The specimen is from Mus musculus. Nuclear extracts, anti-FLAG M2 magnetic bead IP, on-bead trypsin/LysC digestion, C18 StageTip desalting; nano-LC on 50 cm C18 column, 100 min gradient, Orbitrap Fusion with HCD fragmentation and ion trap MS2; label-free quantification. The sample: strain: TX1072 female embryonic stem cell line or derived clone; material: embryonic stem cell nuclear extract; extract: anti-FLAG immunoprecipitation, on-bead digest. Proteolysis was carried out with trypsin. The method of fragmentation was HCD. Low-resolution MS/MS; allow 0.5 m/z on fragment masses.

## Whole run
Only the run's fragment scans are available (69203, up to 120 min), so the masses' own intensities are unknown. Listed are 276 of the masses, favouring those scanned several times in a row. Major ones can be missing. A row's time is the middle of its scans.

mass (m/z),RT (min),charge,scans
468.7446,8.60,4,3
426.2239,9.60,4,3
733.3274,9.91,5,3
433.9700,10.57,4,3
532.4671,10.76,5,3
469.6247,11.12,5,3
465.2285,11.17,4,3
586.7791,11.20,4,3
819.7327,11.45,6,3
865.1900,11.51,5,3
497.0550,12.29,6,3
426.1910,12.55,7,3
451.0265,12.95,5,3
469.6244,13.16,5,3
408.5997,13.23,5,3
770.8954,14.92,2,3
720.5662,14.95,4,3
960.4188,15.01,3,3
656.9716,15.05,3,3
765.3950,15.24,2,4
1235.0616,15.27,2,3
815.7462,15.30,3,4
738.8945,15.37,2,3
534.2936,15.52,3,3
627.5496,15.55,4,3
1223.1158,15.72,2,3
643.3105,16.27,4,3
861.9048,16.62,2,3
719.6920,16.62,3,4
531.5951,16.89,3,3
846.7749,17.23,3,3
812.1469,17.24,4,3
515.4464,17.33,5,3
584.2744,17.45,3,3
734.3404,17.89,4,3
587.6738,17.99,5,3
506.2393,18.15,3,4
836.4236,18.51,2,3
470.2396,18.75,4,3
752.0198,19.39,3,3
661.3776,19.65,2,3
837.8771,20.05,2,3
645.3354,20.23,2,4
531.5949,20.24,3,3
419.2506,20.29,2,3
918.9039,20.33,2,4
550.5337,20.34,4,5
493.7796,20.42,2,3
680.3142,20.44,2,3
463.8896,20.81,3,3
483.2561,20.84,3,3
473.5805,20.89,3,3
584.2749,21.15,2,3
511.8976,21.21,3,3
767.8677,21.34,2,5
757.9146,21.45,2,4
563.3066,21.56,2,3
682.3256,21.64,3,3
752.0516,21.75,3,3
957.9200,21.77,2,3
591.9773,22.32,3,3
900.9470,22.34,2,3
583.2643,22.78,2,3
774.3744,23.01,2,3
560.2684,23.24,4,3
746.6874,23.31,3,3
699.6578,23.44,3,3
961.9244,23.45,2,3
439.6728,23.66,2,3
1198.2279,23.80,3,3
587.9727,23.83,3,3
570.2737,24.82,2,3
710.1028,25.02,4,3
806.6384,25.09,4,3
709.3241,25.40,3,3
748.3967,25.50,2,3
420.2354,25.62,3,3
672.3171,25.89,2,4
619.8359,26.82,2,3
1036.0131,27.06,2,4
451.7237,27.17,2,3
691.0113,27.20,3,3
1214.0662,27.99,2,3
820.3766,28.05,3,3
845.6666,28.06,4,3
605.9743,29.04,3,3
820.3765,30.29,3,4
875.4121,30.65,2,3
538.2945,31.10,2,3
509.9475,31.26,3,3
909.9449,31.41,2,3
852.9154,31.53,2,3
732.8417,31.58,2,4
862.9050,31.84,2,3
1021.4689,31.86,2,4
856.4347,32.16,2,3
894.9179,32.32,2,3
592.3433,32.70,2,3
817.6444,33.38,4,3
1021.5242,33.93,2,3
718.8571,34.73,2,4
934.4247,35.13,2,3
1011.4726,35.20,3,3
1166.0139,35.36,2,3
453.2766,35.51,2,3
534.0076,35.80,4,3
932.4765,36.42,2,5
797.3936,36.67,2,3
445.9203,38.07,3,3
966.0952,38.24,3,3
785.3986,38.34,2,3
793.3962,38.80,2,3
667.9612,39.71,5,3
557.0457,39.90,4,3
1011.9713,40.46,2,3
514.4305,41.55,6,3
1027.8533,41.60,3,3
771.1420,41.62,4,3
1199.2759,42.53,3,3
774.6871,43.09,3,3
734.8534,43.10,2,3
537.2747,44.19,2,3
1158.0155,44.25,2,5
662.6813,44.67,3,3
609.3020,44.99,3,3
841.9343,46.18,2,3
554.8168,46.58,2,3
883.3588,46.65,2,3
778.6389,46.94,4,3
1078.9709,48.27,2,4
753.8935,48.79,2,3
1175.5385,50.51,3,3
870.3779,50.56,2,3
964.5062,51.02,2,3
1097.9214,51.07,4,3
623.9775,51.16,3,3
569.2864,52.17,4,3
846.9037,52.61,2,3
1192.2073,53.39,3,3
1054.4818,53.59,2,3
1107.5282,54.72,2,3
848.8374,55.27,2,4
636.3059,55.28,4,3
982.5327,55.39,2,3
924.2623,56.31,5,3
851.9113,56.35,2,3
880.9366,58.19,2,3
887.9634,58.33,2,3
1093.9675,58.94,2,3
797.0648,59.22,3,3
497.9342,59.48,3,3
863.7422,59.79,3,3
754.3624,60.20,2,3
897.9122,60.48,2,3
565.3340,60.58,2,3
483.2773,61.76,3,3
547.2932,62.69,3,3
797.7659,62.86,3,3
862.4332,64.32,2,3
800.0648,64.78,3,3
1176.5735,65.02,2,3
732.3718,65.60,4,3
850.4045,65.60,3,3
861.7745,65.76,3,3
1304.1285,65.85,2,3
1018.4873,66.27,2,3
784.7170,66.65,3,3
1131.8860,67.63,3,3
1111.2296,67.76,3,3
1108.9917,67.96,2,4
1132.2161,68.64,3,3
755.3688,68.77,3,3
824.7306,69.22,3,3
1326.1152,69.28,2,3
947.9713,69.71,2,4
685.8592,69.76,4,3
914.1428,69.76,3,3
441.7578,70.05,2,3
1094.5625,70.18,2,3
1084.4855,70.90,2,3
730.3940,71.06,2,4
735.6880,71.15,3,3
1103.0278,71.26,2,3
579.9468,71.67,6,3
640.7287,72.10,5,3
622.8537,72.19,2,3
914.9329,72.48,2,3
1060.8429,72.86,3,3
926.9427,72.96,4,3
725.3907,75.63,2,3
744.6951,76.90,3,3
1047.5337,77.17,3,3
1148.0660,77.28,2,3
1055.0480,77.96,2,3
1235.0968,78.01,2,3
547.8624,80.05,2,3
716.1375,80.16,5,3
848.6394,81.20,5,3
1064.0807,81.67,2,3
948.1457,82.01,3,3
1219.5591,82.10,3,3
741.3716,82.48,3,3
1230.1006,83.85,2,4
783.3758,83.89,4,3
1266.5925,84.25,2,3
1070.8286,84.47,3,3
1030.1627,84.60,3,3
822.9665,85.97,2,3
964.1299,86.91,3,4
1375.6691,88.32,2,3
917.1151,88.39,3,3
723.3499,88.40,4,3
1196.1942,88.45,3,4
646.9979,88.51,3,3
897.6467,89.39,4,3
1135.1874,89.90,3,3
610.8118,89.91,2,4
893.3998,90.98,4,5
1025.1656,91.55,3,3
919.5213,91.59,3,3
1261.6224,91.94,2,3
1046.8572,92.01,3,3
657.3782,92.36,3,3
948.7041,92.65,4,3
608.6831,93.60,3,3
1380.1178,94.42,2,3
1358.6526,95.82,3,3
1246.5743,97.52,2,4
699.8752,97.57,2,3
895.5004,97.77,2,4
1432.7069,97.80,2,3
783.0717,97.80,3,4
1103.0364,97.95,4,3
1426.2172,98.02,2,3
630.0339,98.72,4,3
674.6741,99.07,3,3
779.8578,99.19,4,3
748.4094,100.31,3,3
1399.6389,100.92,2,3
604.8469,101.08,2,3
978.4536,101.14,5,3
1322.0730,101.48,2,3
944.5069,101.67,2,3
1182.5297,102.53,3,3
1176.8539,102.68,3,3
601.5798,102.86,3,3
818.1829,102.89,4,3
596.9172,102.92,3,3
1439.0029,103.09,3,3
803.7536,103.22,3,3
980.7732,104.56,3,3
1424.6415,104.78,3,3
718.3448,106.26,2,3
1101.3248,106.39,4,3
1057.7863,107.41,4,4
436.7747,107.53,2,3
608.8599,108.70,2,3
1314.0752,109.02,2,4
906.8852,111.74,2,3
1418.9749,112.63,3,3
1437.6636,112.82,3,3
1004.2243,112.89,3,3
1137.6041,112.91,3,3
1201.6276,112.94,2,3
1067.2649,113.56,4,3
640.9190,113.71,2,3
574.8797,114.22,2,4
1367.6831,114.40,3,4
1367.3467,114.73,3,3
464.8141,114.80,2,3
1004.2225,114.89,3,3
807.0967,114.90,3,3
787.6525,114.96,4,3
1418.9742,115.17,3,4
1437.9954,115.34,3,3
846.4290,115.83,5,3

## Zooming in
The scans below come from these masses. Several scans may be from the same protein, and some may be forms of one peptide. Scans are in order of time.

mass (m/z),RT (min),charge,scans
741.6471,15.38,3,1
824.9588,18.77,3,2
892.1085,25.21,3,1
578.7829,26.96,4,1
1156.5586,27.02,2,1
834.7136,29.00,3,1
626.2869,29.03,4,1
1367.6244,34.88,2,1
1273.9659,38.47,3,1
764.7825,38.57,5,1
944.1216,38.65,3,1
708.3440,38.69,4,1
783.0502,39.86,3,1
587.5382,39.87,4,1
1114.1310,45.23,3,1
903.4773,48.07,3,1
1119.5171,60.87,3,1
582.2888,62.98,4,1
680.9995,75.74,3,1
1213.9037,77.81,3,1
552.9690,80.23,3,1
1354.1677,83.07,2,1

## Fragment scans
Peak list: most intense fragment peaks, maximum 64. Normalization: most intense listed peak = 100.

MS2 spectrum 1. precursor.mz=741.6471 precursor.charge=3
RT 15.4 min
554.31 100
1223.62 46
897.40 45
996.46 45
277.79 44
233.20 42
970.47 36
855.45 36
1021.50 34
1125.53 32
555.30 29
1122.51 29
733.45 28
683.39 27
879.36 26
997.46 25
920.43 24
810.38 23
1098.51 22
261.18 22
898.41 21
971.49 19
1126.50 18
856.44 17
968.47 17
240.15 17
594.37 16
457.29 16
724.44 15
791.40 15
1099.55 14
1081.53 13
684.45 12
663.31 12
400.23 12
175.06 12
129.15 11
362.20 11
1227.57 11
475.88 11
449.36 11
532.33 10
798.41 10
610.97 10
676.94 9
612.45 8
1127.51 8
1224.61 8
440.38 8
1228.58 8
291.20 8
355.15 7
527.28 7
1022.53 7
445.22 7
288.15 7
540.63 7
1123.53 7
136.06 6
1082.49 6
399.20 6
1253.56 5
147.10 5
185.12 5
Top hit: MREDYDSVEQDGDEPGPQR
Confidence in the match: very strong
Fragment annotation:
136.06,Imm-Y
175.06,y1
277.79,y5^2
288.15,b2
399.20,b3-H2O
400.23,y3
449.36,b7^2
457.29,y4
532.33,b4
554.31,y5
555.30,y5 13C
683.39,y6
684.45,y6 13C
798.41,y7
810.38,b6
855.45,y8
856.44,y8 13C
879.36,b7-H2O
897.40,b7
898.41,b7 13C
968.47,y17^2 or a8
970.47,y9
971.49,y9 13C
996.46,b8
997.46,b8 13C
1081.53,y10-NH3
1082.49,y10-NH3 13C
1098.51,y10
1099.55,y10 13C
1125.53,b9
1126.50,b9 13C
1227.57,y11
1228.58,y11 13C
1253.56,b10

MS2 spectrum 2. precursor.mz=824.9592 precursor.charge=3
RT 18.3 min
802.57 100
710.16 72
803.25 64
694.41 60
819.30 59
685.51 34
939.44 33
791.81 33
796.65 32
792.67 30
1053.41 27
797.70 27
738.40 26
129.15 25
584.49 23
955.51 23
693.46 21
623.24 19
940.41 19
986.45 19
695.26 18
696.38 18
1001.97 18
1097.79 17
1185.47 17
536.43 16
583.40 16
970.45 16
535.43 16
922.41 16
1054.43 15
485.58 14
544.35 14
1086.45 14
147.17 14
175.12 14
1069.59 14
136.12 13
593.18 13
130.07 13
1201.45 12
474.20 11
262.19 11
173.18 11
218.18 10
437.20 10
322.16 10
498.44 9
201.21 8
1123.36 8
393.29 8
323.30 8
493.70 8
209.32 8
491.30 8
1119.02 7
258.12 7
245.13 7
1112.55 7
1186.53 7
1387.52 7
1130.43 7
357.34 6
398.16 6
Top hit: [Acetyl]-MYHHEDDTNSDM[Oxidation]NSDDDMSR
Confidence in the match: very strong
Fragment annotation:
136.12,Imm-Y
175.12,y1
245.13,y2-NH3
262.19,y2
393.29,y3
474.20,b3
491.30,y4-NH3
536.43,b8^2
583.40,a4
593.18,b9^2 or b4-H2O
623.24,y5
685.51,b11-H2O^2
694.41,b11^2
738.40,y6
819.30,parent-H2O^3
922.41,y8-NH3
939.44,y8
940.41,y8 13C
970.45,b7
1053.41,b8-H2O
1054.43,b8-H2O 13C
1086.45,y9
1185.47,b9
1186.53,b9 13C
1201.45,y10
1387.52,b11

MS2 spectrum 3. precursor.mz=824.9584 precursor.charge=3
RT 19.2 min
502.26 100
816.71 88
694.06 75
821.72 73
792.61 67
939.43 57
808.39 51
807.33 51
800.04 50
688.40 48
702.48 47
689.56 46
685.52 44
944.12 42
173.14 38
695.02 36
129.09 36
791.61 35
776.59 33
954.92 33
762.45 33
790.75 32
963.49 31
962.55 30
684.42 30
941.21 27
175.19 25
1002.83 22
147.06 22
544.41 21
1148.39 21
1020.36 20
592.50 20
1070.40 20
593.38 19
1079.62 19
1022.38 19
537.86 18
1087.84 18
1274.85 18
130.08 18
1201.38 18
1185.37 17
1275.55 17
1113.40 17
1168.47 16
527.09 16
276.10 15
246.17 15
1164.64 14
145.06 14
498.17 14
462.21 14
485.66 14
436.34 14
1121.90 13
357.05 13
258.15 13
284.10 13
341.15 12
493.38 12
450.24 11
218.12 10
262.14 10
The same precursor as scan 2. A modification may sit on another residue here, which would move the fragments between the two sites. Shared peaks include scan 2's y1, y2 and y8.
Top hit: [Acetyl]-M[Oxidation]YHHEDDTNSDMNSDDDMSR
Confidence in the match: moderate
Fragment annotation:
175.19,y1
262.14,y2
436.34,b6^2
462.21,a3
694.06,y12^2
702.48,b11^2
939.43,y8
1070.40,y9
1185.37,y10
1201.38,b9

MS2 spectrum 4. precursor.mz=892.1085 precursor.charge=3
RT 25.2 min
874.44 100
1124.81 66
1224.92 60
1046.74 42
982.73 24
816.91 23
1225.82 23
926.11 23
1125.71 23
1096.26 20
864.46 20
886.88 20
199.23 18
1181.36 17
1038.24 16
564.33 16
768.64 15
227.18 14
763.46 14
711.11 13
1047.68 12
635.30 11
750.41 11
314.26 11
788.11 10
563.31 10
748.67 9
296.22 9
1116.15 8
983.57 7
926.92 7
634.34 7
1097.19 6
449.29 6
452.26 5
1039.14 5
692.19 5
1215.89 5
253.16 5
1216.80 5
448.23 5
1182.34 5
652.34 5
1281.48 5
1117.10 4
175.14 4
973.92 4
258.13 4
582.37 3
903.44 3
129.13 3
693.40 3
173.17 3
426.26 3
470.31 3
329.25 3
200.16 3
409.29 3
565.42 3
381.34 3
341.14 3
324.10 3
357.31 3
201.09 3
Top hit: LLSLGVQLAEDDRHSHMTQGHSSR
Confidence in the match: very strong
Fragment annotation:
175.14,y1
199.23,a2
227.18,b2
296.22,b3-H2O
314.26,b3
409.29,b4-H2O
452.26,y8^2
564.33,y10^2
635.30,b17^3
711.11,y12^2
750.41,y20^3
768.64,y13^2
788.11,y21^3
816.91,y22^3 or y14-H2O^2
886.88,b16^2
903.44,y8
926.11,y16^2
982.73,y17^2
1046.74,y18^2
1096.26,y19^2
1124.81,y20^2
1181.36,y21^2
1224.92,y22^2

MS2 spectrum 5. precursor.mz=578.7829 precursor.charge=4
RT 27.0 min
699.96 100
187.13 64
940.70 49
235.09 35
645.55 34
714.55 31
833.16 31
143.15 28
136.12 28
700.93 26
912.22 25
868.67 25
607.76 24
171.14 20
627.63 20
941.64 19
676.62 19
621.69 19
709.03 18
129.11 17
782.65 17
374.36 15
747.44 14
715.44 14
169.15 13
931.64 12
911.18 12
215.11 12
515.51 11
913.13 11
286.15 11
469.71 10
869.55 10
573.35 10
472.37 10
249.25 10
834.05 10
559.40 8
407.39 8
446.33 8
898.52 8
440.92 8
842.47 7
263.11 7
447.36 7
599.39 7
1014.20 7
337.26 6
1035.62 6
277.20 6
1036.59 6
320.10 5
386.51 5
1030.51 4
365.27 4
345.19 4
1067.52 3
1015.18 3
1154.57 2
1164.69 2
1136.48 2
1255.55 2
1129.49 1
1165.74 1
Top hit: VADFGSATFDHEHHTTIVATR
Confidence in the match: very strong
Fragment annotation:
143.15,a2
171.14,b2
286.15,b3
446.33,y4
472.37,b13^3 or b5-H2O
559.40,y5
627.63,y17^3
676.62,y18^3
699.96,y12-H2O^2
709.03,y12^2
782.65,y13^2
833.16,y14^2
868.67,y15^2 or b16-H2O^2
898.52,y8
912.22,y16^2
931.64,y17-H2O^2
940.70,y17^2
1014.20,y18^2
1035.62,y9
1164.69,y10
1165.74,y10 13C

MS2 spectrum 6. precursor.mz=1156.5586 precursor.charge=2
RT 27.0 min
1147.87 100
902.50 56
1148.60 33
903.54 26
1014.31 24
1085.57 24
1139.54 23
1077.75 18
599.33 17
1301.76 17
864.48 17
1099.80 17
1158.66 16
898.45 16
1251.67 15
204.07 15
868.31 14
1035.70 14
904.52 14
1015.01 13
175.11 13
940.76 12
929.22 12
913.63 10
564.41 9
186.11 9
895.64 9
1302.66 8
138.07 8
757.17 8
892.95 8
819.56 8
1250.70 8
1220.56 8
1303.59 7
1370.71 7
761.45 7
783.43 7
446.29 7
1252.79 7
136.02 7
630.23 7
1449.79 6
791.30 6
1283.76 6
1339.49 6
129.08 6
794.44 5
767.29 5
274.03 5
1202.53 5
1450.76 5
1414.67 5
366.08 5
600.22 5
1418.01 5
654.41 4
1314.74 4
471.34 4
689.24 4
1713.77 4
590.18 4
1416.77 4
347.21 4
The same neutral mass as scan 5, at another charge and at about the same time. Recurring here: that scan's y4, y8, y9, y17^2 and y18^2.
Top hit: VADFGSATFDHEHHTTIVATR
Confidence in the match: very strong
Fragment annotation:
175.11,y1
347.21,y3
446.29,y4
630.23,b7-H2O
761.45,y7
898.45,y8
940.76,y17^2
1014.31,y18^2
1035.70,y9
1147.87,parent-H2O^2
1148.60,b11
1283.76,y11-H2O
1301.76,y11
1302.66,y11 13C
1414.67,b13
1416.77,y12

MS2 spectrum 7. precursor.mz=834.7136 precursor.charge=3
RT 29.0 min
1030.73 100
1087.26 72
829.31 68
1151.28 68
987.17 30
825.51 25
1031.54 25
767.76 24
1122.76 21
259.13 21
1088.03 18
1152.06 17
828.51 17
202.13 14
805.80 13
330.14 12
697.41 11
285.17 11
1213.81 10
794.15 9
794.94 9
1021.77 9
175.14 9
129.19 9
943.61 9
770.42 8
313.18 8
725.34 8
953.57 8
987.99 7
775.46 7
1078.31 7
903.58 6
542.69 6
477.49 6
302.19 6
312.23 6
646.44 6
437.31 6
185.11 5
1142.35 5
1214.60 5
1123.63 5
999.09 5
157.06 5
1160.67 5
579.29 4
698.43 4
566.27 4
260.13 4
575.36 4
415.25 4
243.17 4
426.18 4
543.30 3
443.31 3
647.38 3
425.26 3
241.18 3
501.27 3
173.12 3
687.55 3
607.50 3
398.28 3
Top hit: SNGALSSEEREEEMKQMEVYR
Confidence in the match: very strong
Fragment annotation:
175.14,y1
185.11,b2-NH3
202.13,b2
241.18,b3-H2O
259.13,b3
302.19,a4
312.23,b4-H2O
313.18,b4-NH3
330.14,b4
415.25,a5
425.26,b5-H2O
426.18,b5-NH3
437.31,y3
443.31,b5
477.49,y7^2
566.27,y4
607.50,y9^2
697.41,y5
698.43,y5 13C
725.34,y17^3
767.76,y19^3
775.46,b14^2
825.51,y6
903.58,b16^2
943.61,y14^2
953.57,y7
987.17,y15^2
1030.73,y16^2
1087.26,y17^2
1122.76,y18^2
1151.28,y19^2
1160.67,b11
1213.81,y9

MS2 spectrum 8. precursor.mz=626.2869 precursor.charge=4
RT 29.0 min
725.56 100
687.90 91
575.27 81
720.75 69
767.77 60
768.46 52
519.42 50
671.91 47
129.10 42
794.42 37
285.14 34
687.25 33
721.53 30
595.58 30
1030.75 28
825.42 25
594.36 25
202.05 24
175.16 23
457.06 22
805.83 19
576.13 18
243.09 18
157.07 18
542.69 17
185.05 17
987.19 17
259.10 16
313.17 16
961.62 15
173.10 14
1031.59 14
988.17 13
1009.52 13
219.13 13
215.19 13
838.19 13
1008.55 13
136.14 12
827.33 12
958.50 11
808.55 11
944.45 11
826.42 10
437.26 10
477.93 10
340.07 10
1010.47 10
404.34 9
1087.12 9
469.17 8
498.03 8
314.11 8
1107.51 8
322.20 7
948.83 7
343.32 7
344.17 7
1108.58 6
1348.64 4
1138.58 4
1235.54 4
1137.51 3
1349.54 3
The same neutral mass as scan 7, at another charge and at about the same time. Recurring here: that scan's b3, y1, y3, y6, y15^2, y16^2, y17^2 and y19^3.
Top hit: SNGALSSEEREEEMKQMEVYR
Confidence in the match: very strong
Fragment annotation:
136.14,Imm-Y
157.07,y1-H2O
175.16,y1
185.05,b2-NH3
202.05,b2
219.13,y3^2
259.10,b3
313.17,b4-NH3
437.26,y3
671.91,y10^2
687.25,y16^3
767.77,y19^3
825.42,y6
826.42,y6 13C
987.19,y15^2
1030.75,y16^2
1087.12,y17^2

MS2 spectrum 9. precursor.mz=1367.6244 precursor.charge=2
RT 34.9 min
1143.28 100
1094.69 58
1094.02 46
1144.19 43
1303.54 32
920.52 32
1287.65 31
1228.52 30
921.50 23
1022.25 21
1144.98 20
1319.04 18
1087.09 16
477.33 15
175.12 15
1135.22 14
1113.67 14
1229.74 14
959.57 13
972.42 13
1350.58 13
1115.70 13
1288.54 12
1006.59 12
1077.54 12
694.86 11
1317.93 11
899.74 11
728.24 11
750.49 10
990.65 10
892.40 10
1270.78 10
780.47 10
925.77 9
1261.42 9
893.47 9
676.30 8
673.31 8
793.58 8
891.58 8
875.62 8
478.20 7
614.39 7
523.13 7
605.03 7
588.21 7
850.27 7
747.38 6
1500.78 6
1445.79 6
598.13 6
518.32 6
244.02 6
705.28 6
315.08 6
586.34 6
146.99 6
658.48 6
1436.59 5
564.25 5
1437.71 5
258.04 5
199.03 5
Top hit: STLSSASGPDSGIESAPAEDQAAQGTSGR
Confidence in the match: strong
Fragment annotation:
175.12,y1
477.33,y5
588.21,y6-NH3
658.48,y7-H2O
673.31,b8-H2O
676.30,y7
747.38,y8
972.42,b11-H2O or y10-H2O
990.65,y10 or b11
1094.69,y23^2
1287.65,y13
1288.54,y13 13C
1445.79,y15

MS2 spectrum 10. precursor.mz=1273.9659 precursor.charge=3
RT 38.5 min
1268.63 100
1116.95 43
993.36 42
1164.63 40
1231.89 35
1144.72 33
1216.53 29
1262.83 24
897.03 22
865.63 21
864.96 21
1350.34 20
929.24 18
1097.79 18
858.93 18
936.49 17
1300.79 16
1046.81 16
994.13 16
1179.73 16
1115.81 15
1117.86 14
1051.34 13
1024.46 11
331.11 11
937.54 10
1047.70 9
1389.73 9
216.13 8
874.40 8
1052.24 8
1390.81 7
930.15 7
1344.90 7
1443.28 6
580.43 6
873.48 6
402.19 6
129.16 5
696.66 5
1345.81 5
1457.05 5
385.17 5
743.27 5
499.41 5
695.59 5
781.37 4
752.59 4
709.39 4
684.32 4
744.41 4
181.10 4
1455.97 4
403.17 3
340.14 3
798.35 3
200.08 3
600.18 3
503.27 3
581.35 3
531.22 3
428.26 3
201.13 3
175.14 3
Top hit: SQDAESYQNVVELKEDKKPQNPIQDNLENYRK
Confidence in the match: very strong
Fragment annotation:
129.16,y1-H2O
216.13,b2
331.11,b3
385.17,b4-NH3
402.19,b4
531.22,b5
580.43,y4
581.35,y4 13C
600.18,b6-H2O
695.59,y11^2
709.39,y5
752.59,y12^2
781.37,b7
864.96,y14^2
929.24,y15^2
936.49,y7
937.54,y7 13C
993.36,y16^2
1046.81,b18^2
1051.34,y8
1052.24,y8 13C
1216.53,b21^2
1389.73,y11
1390.81,y11 13C

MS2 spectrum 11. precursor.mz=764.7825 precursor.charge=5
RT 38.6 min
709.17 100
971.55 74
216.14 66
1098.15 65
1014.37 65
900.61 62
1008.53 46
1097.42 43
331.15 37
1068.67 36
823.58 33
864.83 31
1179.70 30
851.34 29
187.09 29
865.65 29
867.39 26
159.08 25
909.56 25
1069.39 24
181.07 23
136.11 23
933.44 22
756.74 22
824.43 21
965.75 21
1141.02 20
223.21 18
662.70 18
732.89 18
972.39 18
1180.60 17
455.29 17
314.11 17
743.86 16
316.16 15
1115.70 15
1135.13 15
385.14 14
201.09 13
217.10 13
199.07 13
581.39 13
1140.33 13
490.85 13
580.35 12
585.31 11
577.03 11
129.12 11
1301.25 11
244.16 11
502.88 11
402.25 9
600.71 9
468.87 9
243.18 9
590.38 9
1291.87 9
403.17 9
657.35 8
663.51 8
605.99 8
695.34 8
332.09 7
The same neutral mass as scan 10, at another charge and at about the same time. The peaks in common include that scan's b2, b3, b4, y4, y5 and y14^2.
Top hit: SQDAESYQNVVELKEDKKPQNPIQDNLENYRK
Confidence in the match: very strong
Fragment annotation:
129.12,y1-H2O
136.11,Imm-Y
199.07,b2-NH3
216.14,b2
314.11,b3-NH3
331.15,b3
385.14,b4-NH3
402.25,b4
468.87,y7^2
580.35,y4
590.38,y9^2 or a6
662.70,y16^3
709.17,y5
864.83,y14^2
867.39,y21^3
900.61,y22^3
909.56,b8 or b16-H2O^2
933.44,y23^3
971.55,y24^3
1068.67,y26^3
1097.42,y27^3
1179.70,y9
1180.60,y9 13C

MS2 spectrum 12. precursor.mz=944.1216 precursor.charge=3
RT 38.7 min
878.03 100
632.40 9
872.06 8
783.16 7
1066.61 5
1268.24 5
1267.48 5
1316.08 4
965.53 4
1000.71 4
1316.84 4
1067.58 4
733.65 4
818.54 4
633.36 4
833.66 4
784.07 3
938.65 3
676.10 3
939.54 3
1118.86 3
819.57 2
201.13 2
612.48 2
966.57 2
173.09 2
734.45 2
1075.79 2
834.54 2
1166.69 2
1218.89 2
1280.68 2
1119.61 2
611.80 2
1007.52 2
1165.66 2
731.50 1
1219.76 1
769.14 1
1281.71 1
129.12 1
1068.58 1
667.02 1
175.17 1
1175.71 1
Top hit: AEPPSLSGESHDSKQDVTFSVPSSSVR
Confidence in the match: very strong
Fragment annotation:
173.09,a2
175.17,y1
201.13,b2
632.40,y6
633.36,y6 13C
731.50,y7
818.54,y8
819.57,y8 13C
833.66,b16^2
938.65,y17^2
965.53,y9
966.57,y9 13C
1066.61,y10
1067.58,y10 13C
1118.86,y21^2
1165.66,y11
1267.48,y24^2
1280.68,y12
1281.71,y12 13C

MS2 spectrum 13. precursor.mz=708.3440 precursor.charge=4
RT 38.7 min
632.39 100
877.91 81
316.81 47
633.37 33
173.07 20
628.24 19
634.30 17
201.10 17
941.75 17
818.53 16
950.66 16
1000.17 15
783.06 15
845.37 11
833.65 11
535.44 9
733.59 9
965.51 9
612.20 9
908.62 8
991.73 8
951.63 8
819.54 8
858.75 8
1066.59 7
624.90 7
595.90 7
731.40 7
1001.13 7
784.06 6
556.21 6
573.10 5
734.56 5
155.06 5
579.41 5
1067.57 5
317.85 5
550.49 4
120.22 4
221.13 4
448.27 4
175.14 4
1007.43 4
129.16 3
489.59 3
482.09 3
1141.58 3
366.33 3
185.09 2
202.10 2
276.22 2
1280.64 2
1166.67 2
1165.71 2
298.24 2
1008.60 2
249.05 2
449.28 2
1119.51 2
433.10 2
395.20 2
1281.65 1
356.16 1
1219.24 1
Same neutral mass as scan 12, at another charge and at about the same time. Recurring here: scan 12's y1, y6, y7, y8, y9, y10, y11 and y12.
Top hit: AEPPSLSGESHDSKQDVTFSVPSSSVR
Confidence in the match: very strong
Fragment annotation:
120.22,Imm-F
173.07,a2
175.14,y1
201.10,b2
298.24,b3
316.81,y6^2
366.33,y7^2
395.20,b4
448.27,y4
535.44,y5
632.39,y6
633.37,y6 13C
731.40,y7
818.53,y8
819.54,y8 13C
833.65,b16^2
845.37,y24^3
877.91,y25^3
965.51,y9
1066.59,y10
1067.57,y10 13C
1165.71,y11
1280.64,y12
1281.65,y12 13C

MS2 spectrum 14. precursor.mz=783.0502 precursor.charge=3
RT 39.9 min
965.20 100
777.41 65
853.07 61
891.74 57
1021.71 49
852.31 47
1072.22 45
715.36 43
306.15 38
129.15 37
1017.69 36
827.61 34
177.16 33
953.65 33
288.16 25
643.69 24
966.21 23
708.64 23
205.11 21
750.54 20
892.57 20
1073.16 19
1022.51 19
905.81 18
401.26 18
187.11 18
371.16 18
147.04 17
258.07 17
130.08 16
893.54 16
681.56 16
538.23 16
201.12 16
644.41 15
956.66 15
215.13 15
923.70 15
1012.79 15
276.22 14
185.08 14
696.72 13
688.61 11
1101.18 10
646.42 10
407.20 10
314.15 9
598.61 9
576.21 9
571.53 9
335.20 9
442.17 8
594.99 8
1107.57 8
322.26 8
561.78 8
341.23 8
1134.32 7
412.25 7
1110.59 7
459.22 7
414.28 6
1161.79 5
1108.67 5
Top hit: GFTLFQTHENREHLVMMEK
Confidence in the match: very strong
Fragment annotation:
129.15,y1-H2O
147.04,y1
177.16,a2
187.11,b2-H2O
205.11,b2
258.07,y2-H2O
276.22,y2
288.16,b3-H2O
306.15,b3
401.26,b4-H2O
407.20,y3
538.23,y4
594.99,y14^3
643.69,y10^2 or y15^3
681.56,y16^3
708.64,y11^2
715.36,y17^3
750.54,y6
827.61,y13^2
891.74,y14^2
905.81,b15^2
965.20,y15^2
1021.71,y16^2
1072.22,y17^2
1101.18,b18^2

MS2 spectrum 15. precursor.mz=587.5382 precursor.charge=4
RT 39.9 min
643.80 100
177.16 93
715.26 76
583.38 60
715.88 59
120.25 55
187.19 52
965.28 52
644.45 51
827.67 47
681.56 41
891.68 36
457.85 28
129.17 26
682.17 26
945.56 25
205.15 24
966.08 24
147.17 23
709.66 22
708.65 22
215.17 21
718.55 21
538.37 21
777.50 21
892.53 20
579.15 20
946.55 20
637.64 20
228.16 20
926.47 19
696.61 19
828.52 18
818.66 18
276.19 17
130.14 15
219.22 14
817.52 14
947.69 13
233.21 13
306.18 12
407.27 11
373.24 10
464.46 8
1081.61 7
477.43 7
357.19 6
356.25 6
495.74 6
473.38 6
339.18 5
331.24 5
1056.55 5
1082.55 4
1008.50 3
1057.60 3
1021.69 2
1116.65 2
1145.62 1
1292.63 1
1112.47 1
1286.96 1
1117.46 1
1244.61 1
Same neutral mass as scan 14, in a different charge state and at about the same time. The peaks in common include that scan's y4, y11^2, y13^2, y14^2, y15^2, y16^2, y16^3 and y17^3.
Top hit: GFTLFQTHENREHLVMMEK
Confidence in the match: very strong
Fragment annotation:
120.25,Imm-F
129.17,y1-H2O
147.17,y1
177.16,a2
187.19,b2-H2O
205.15,b2
276.19,y2
306.18,b3
407.27,y3
538.37,y4
583.38,parent-H2O^4
643.80,y10^2 or y15^3
681.56,y16^3
708.65,y11^2
715.26,y17^3
818.66,y13-H2O^2
827.67,y13^2
891.68,y14^2
965.28,y15^2
1021.69,y16^2

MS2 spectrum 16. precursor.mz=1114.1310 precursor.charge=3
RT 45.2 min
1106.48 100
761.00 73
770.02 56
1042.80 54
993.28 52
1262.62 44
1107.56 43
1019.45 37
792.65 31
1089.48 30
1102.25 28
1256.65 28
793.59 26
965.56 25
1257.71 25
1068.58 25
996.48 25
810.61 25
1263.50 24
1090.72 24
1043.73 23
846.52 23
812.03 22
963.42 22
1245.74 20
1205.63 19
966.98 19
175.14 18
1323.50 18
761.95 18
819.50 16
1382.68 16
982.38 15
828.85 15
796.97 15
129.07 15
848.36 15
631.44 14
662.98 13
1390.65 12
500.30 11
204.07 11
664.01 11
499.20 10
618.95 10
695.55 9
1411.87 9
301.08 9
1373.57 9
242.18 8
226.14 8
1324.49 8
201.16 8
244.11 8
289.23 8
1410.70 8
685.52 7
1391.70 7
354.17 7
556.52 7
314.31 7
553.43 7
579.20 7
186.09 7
Top hit: HYAQYDADDDENTVAELQGVSGNCNNNNNR
Confidence in the match: very strong
Fragment annotation:
175.14,y1
289.23,y2
301.08,b2
354.17,b3-H2O
499.20,y4-H2O
500.30,b4
631.44,y5
770.02,b13^2
819.50,b14^2
848.36,y7
966.98,b17-H2O^2
1019.45,y9
1068.58,b19^2
1089.48,y10-NH3
1106.48,y10
1107.56,y10 13C
1205.63,y11
1262.62,y12
1263.50,y12 13C
1323.50,b11
1324.49,b11 13C
1373.57,y13-NH3
1390.65,y13
1391.70,y13 13C

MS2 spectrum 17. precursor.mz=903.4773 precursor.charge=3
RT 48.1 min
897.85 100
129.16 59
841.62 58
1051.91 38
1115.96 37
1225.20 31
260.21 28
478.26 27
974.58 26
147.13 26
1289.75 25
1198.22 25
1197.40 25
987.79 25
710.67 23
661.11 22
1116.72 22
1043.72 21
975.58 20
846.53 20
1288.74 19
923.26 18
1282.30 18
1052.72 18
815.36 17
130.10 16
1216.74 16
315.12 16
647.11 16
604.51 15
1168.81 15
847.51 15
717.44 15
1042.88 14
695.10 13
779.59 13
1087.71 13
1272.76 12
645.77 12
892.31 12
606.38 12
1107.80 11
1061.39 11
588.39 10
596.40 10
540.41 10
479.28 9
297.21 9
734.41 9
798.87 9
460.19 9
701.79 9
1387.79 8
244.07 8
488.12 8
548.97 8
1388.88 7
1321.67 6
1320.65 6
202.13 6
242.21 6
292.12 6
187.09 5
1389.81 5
Top hit: QYSMEAAPAAPFRPSQGFLSRRLK
Confidence in the match: very weak
Fragment annotation:
129.16,y1-H2O
147.13,y1
242.21,y2-H2O
260.21,y2
292.12,b2
596.40,y10^2
701.79,b13-H2O^2
897.85,parent-H2O^3
1087.71,y9-NH3
1225.20,b22^2
1272.76,b23-H2O^2
1288.74,y11

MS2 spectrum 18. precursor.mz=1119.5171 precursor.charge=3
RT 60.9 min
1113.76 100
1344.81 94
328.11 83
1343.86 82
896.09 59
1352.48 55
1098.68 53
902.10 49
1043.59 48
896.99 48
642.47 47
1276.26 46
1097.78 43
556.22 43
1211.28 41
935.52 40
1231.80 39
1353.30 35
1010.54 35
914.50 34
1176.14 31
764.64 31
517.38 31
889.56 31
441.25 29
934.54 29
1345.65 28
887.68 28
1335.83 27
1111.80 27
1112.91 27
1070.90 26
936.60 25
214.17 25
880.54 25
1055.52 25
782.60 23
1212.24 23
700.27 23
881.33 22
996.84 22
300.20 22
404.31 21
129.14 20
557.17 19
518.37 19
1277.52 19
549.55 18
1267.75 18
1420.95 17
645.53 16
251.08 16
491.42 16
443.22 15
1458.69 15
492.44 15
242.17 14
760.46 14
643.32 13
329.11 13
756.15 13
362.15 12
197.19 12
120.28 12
Top hit: [Carbamyl]-ADVLDLHEAGGEDFAMDEDGDESIHKLKEK
Confidence in the match: very weak
Fragment annotation:
120.28,Imm-F
129.14,y1-H2O
404.31,y3
517.38,y4
642.47,y11^2
645.53,y5
782.60,y6
887.68,y15^2
996.84,y17^2
1010.54,y27^3
1043.59,y28^3
1070.90,b29^3
1111.80,y9
1113.76,parent-H2O^3
1211.28,y22^2
1231.80,b23^2
1343.86,y24^2
1420.95,b26^2

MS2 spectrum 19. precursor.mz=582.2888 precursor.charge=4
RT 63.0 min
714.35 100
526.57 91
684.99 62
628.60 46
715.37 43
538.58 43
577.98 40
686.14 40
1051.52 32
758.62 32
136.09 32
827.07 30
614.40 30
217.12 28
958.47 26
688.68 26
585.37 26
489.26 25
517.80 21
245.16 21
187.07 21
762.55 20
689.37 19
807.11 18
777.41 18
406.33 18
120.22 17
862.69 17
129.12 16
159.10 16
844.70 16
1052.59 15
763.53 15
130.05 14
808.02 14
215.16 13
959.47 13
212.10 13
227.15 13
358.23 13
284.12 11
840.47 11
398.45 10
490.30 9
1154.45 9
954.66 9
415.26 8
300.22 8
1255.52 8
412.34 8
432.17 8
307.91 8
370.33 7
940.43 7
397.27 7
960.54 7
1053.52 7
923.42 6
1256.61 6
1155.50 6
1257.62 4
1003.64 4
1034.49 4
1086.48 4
Top hit: ERELGEPFLTCPNFNEFRK
Confidence in the match: very strong
Fragment annotation:
120.22,Imm-F
129.12,y1-H2O
397.27,b3-H2O
406.33,b7^2
415.26,b3
432.17,y3-H2O
526.57,y8^2
538.58,y13^3
585.37,b5
628.60,y10^2
684.99,y11^2
714.35,b6
715.37,b6 13C
758.62,y12^2
807.11,y13^2
840.47,y6
940.43,b8-H2O
954.66,y7
958.47,b8
959.47,b8 13C
1003.64,b17-H2O^2
1034.49,y8-NH3
1051.52,y8
1052.59,y8 13C
1154.45,y9
1155.50,y9 13C
1255.52,y10
1256.61,y10 13C

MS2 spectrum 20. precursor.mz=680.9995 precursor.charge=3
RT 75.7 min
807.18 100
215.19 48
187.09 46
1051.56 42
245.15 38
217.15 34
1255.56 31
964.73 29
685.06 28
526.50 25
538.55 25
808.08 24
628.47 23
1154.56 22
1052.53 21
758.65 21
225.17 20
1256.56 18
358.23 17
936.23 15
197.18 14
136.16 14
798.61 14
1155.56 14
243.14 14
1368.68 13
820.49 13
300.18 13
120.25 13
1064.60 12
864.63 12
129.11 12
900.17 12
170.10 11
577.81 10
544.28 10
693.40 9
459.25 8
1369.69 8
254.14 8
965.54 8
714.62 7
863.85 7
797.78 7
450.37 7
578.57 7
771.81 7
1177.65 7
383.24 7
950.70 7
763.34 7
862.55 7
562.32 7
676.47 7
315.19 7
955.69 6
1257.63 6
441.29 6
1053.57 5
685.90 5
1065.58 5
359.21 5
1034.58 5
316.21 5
Relative to scan 19, the neutral mass is about 285.15 Da lighter. Shared peaks include that scan's y8^2, y9, y10, y10^2, y11^2, y12^2, y13^2 and y13^3. Shifted by that mass: that scan's b5 to 300.18 (b3 here).
Top hit: ELGEPFLTCPNFNEFRK
Confidence in the match: very strong
Fragment annotation:
120.25,Imm-F
129.11,y1-H2O
215.19,a2
225.17,b2-H2O
243.14,b2
300.18,b3
450.37,y3
526.50,y8^2
538.55,y13^3
544.28,b10^2
562.32,y4-NH3
577.81,y9^2
628.47,y10^2
685.06,y11^2
693.40,y5
758.65,y12^2
807.18,y13^2
862.55,y14-H2O^2
900.17,y15^2
1034.58,y8-NH3
1051.56,y8
1052.53,y8 13C
1154.56,y9
1155.56,y9 13C
1255.56,y10
1256.56,y10 13C
1368.68,y11
1369.69,y11 13C

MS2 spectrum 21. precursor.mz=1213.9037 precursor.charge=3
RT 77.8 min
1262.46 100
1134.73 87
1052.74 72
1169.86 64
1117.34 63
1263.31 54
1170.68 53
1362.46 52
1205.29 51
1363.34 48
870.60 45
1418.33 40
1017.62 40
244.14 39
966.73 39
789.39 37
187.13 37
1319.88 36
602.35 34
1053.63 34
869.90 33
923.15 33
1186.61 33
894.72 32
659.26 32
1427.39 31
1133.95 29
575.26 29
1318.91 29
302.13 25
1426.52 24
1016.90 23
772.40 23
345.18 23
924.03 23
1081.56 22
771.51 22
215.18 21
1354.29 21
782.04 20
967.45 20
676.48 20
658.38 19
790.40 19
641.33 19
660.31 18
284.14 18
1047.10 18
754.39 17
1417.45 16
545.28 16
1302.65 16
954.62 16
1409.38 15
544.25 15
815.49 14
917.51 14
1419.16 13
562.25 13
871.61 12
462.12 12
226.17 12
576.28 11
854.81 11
Top hit: TLSMENIQSLNAAYATSGPMYLSDHENVGAETPK
Confidence in the match: very strong
Fragment annotation:
187.13,a2
215.18,b2
226.17,y2-H2O
244.14,y2
284.14,b3-H2O
302.13,b3
345.18,y3
544.25,b5-H2O
545.28,y5
562.25,b5
602.35,y6
658.38,b6-H2O
676.48,b6
771.51,b7-H2O or y14-H2O^2
772.40,b7-NH3
789.39,b7
790.40,b7 13C
815.49,y8
894.72,y16^2
917.51,b8
923.15,y17^2
966.73,y18^2
1016.90,y19^2
1052.74,y20^2
1081.56,y10
1117.34,b10
1133.95,y21^2
1169.86,y22^2
1205.29,y23^2
1262.46,y24^2
1302.65,b12
1318.91,y25^2
1362.46,y26^2
1426.52,y27^2

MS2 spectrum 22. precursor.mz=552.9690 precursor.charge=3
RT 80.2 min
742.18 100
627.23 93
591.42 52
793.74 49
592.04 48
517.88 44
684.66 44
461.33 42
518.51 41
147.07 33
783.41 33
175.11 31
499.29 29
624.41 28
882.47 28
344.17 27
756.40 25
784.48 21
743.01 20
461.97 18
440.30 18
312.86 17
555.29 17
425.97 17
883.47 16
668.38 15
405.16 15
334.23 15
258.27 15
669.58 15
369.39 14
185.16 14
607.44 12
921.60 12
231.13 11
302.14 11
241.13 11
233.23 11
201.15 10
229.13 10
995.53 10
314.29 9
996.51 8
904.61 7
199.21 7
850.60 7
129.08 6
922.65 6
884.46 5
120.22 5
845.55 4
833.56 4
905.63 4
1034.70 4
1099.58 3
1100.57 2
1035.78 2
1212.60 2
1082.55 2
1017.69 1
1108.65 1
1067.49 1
Top hit: ACDDAFIALLPVRPR
Confidence in the match: very strong
Fragment annotation:
120.22,Imm-F
147.07,a2
175.11,y1 or b2
312.86,y5^2
405.16,b4
425.97,y7^2
461.33,y8^2
517.88,y9^2
591.42,y10^2
607.44,y5-NH3
624.41,y5
627.23,y11^2
684.66,y12^2
742.18,y13^2 or b14^2
793.74,y14^2
833.56,y7-NH3
850.60,y7
904.61,y8-NH3
905.63,y8-NH3 13C
921.60,y8
922.65,y8 13C
1034.70,y9
1035.78,y9 13C

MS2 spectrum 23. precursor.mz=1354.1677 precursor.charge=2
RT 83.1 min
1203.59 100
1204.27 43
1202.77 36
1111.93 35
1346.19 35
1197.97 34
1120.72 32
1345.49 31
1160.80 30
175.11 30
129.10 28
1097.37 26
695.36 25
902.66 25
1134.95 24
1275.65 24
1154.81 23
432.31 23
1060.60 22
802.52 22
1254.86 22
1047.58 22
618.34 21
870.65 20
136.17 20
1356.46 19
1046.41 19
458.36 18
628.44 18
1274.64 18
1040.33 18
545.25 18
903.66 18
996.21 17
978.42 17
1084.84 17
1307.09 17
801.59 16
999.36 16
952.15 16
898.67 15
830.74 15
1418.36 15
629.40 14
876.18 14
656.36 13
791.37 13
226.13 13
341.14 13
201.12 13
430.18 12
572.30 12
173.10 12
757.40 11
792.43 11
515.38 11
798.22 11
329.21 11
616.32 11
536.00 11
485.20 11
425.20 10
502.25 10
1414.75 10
Top hit: SLQADTTNTDTALTTLEEALADKER
Confidence in the match: very strong
Fragment annotation:
173.10,a2
175.11,y1
201.12,b2
329.21,b3
432.31,y3
515.38,b5
616.32,b6
618.34,y5
802.52,y7
996.21,y18^2
1047.58,b10
1060.60,y9
1097.37,y20^2
1154.81,y21^2
1202.77,b23^2
1274.64,y11
1345.49,parent-H2O^2

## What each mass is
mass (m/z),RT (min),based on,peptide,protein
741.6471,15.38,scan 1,MREDYDSVEQDGDEPGPQR,Rbm8a
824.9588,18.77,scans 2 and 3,[Acetyl]-MYHHEDDTNSDM[Oxidation]NSDDDMSR,Peg3
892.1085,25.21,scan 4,LLSLGVQLAEDDRHSHMTQGHSSR,Peg3
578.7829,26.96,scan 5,VADFGSATFDHEHHTTIVATR,Clk3
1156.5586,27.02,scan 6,VADFGSATFDHEHHTTIVATR,Clk3
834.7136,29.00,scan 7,SNGALSSEEREEEMKQMEVYR,Erc1
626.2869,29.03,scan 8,SNGALSSEEREEEMKQMEVYR,Erc1
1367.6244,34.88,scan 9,STLSSASGPDSGIESAPAEDQAAQGTSGR,Kif7
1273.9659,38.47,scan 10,SQDAESYQNVVELKEDKKPQNPIQDNLENYRK,Peg3
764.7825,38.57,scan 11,SQDAESYQNVVELKEDKKPQNPIQDNLENYRK,Peg3
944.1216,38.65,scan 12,AEPPSLSGESHDSKQDVTFSVPSSSVR,Peg3
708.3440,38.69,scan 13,AEPPSLSGESHDSKQDVTFSVPSSSVR,Peg3
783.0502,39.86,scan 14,GFTLFQTHENREHLVMMEK,Clk3
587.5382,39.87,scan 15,GFTLFQTHENREHLVMMEK,Clk3
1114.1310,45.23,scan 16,HYAQYDADDDENTVAELQGVSGNCNNNNNR,Ppp1r9a
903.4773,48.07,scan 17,QYSMEAAPAAPFRPSQGFLSRRLK (only a guess),-
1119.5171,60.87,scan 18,[Carbamyl]-ADVLDLHEAGGEDFAMDEDGDESIHKLKEK (only a guess),"Rbm8a, if the peptide is right"
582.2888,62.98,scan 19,ERELGEPFLTCPNFNEFRK,Peg3
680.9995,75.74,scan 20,ELGEPFLTCPNFNEFRK,Peg3
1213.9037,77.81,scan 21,TLSMENIQSLNAAYATSGPMYLSDHENVGAETPK,Erc1
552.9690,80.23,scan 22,ACDDAFIALLPVRPR,Peg3
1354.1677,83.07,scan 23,SLQADTTNTDTALTTLEEALADKER,Erc1

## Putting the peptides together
- Scans 2, 4, 10, 11, 12, 13, 19, 20 and 22: 7 peptides of Paternally-expressed gene 3 protein (Peg3, Q3URU2). These scans cover residues 1-20, 97-152, 494-512, 784-810 and 1179-1193 of its 1571 residues. Scan 3 may belong here too.
- Scans 5, 6, 14 and 15: 2 peptides of Dual specificity protein kinase CLK3 (Clk3, O35492). These scans cover residues 318-338 and 370-388 of its 490 residues.
- Scans 7, 8, 21 and 23: 3 peptides of ELKS/Rab6-interacting/CAST family member 1 (Erc1, Q99MI1). These scans cover residues 53-86, 410-430 and 603-627 of its 1120 residues.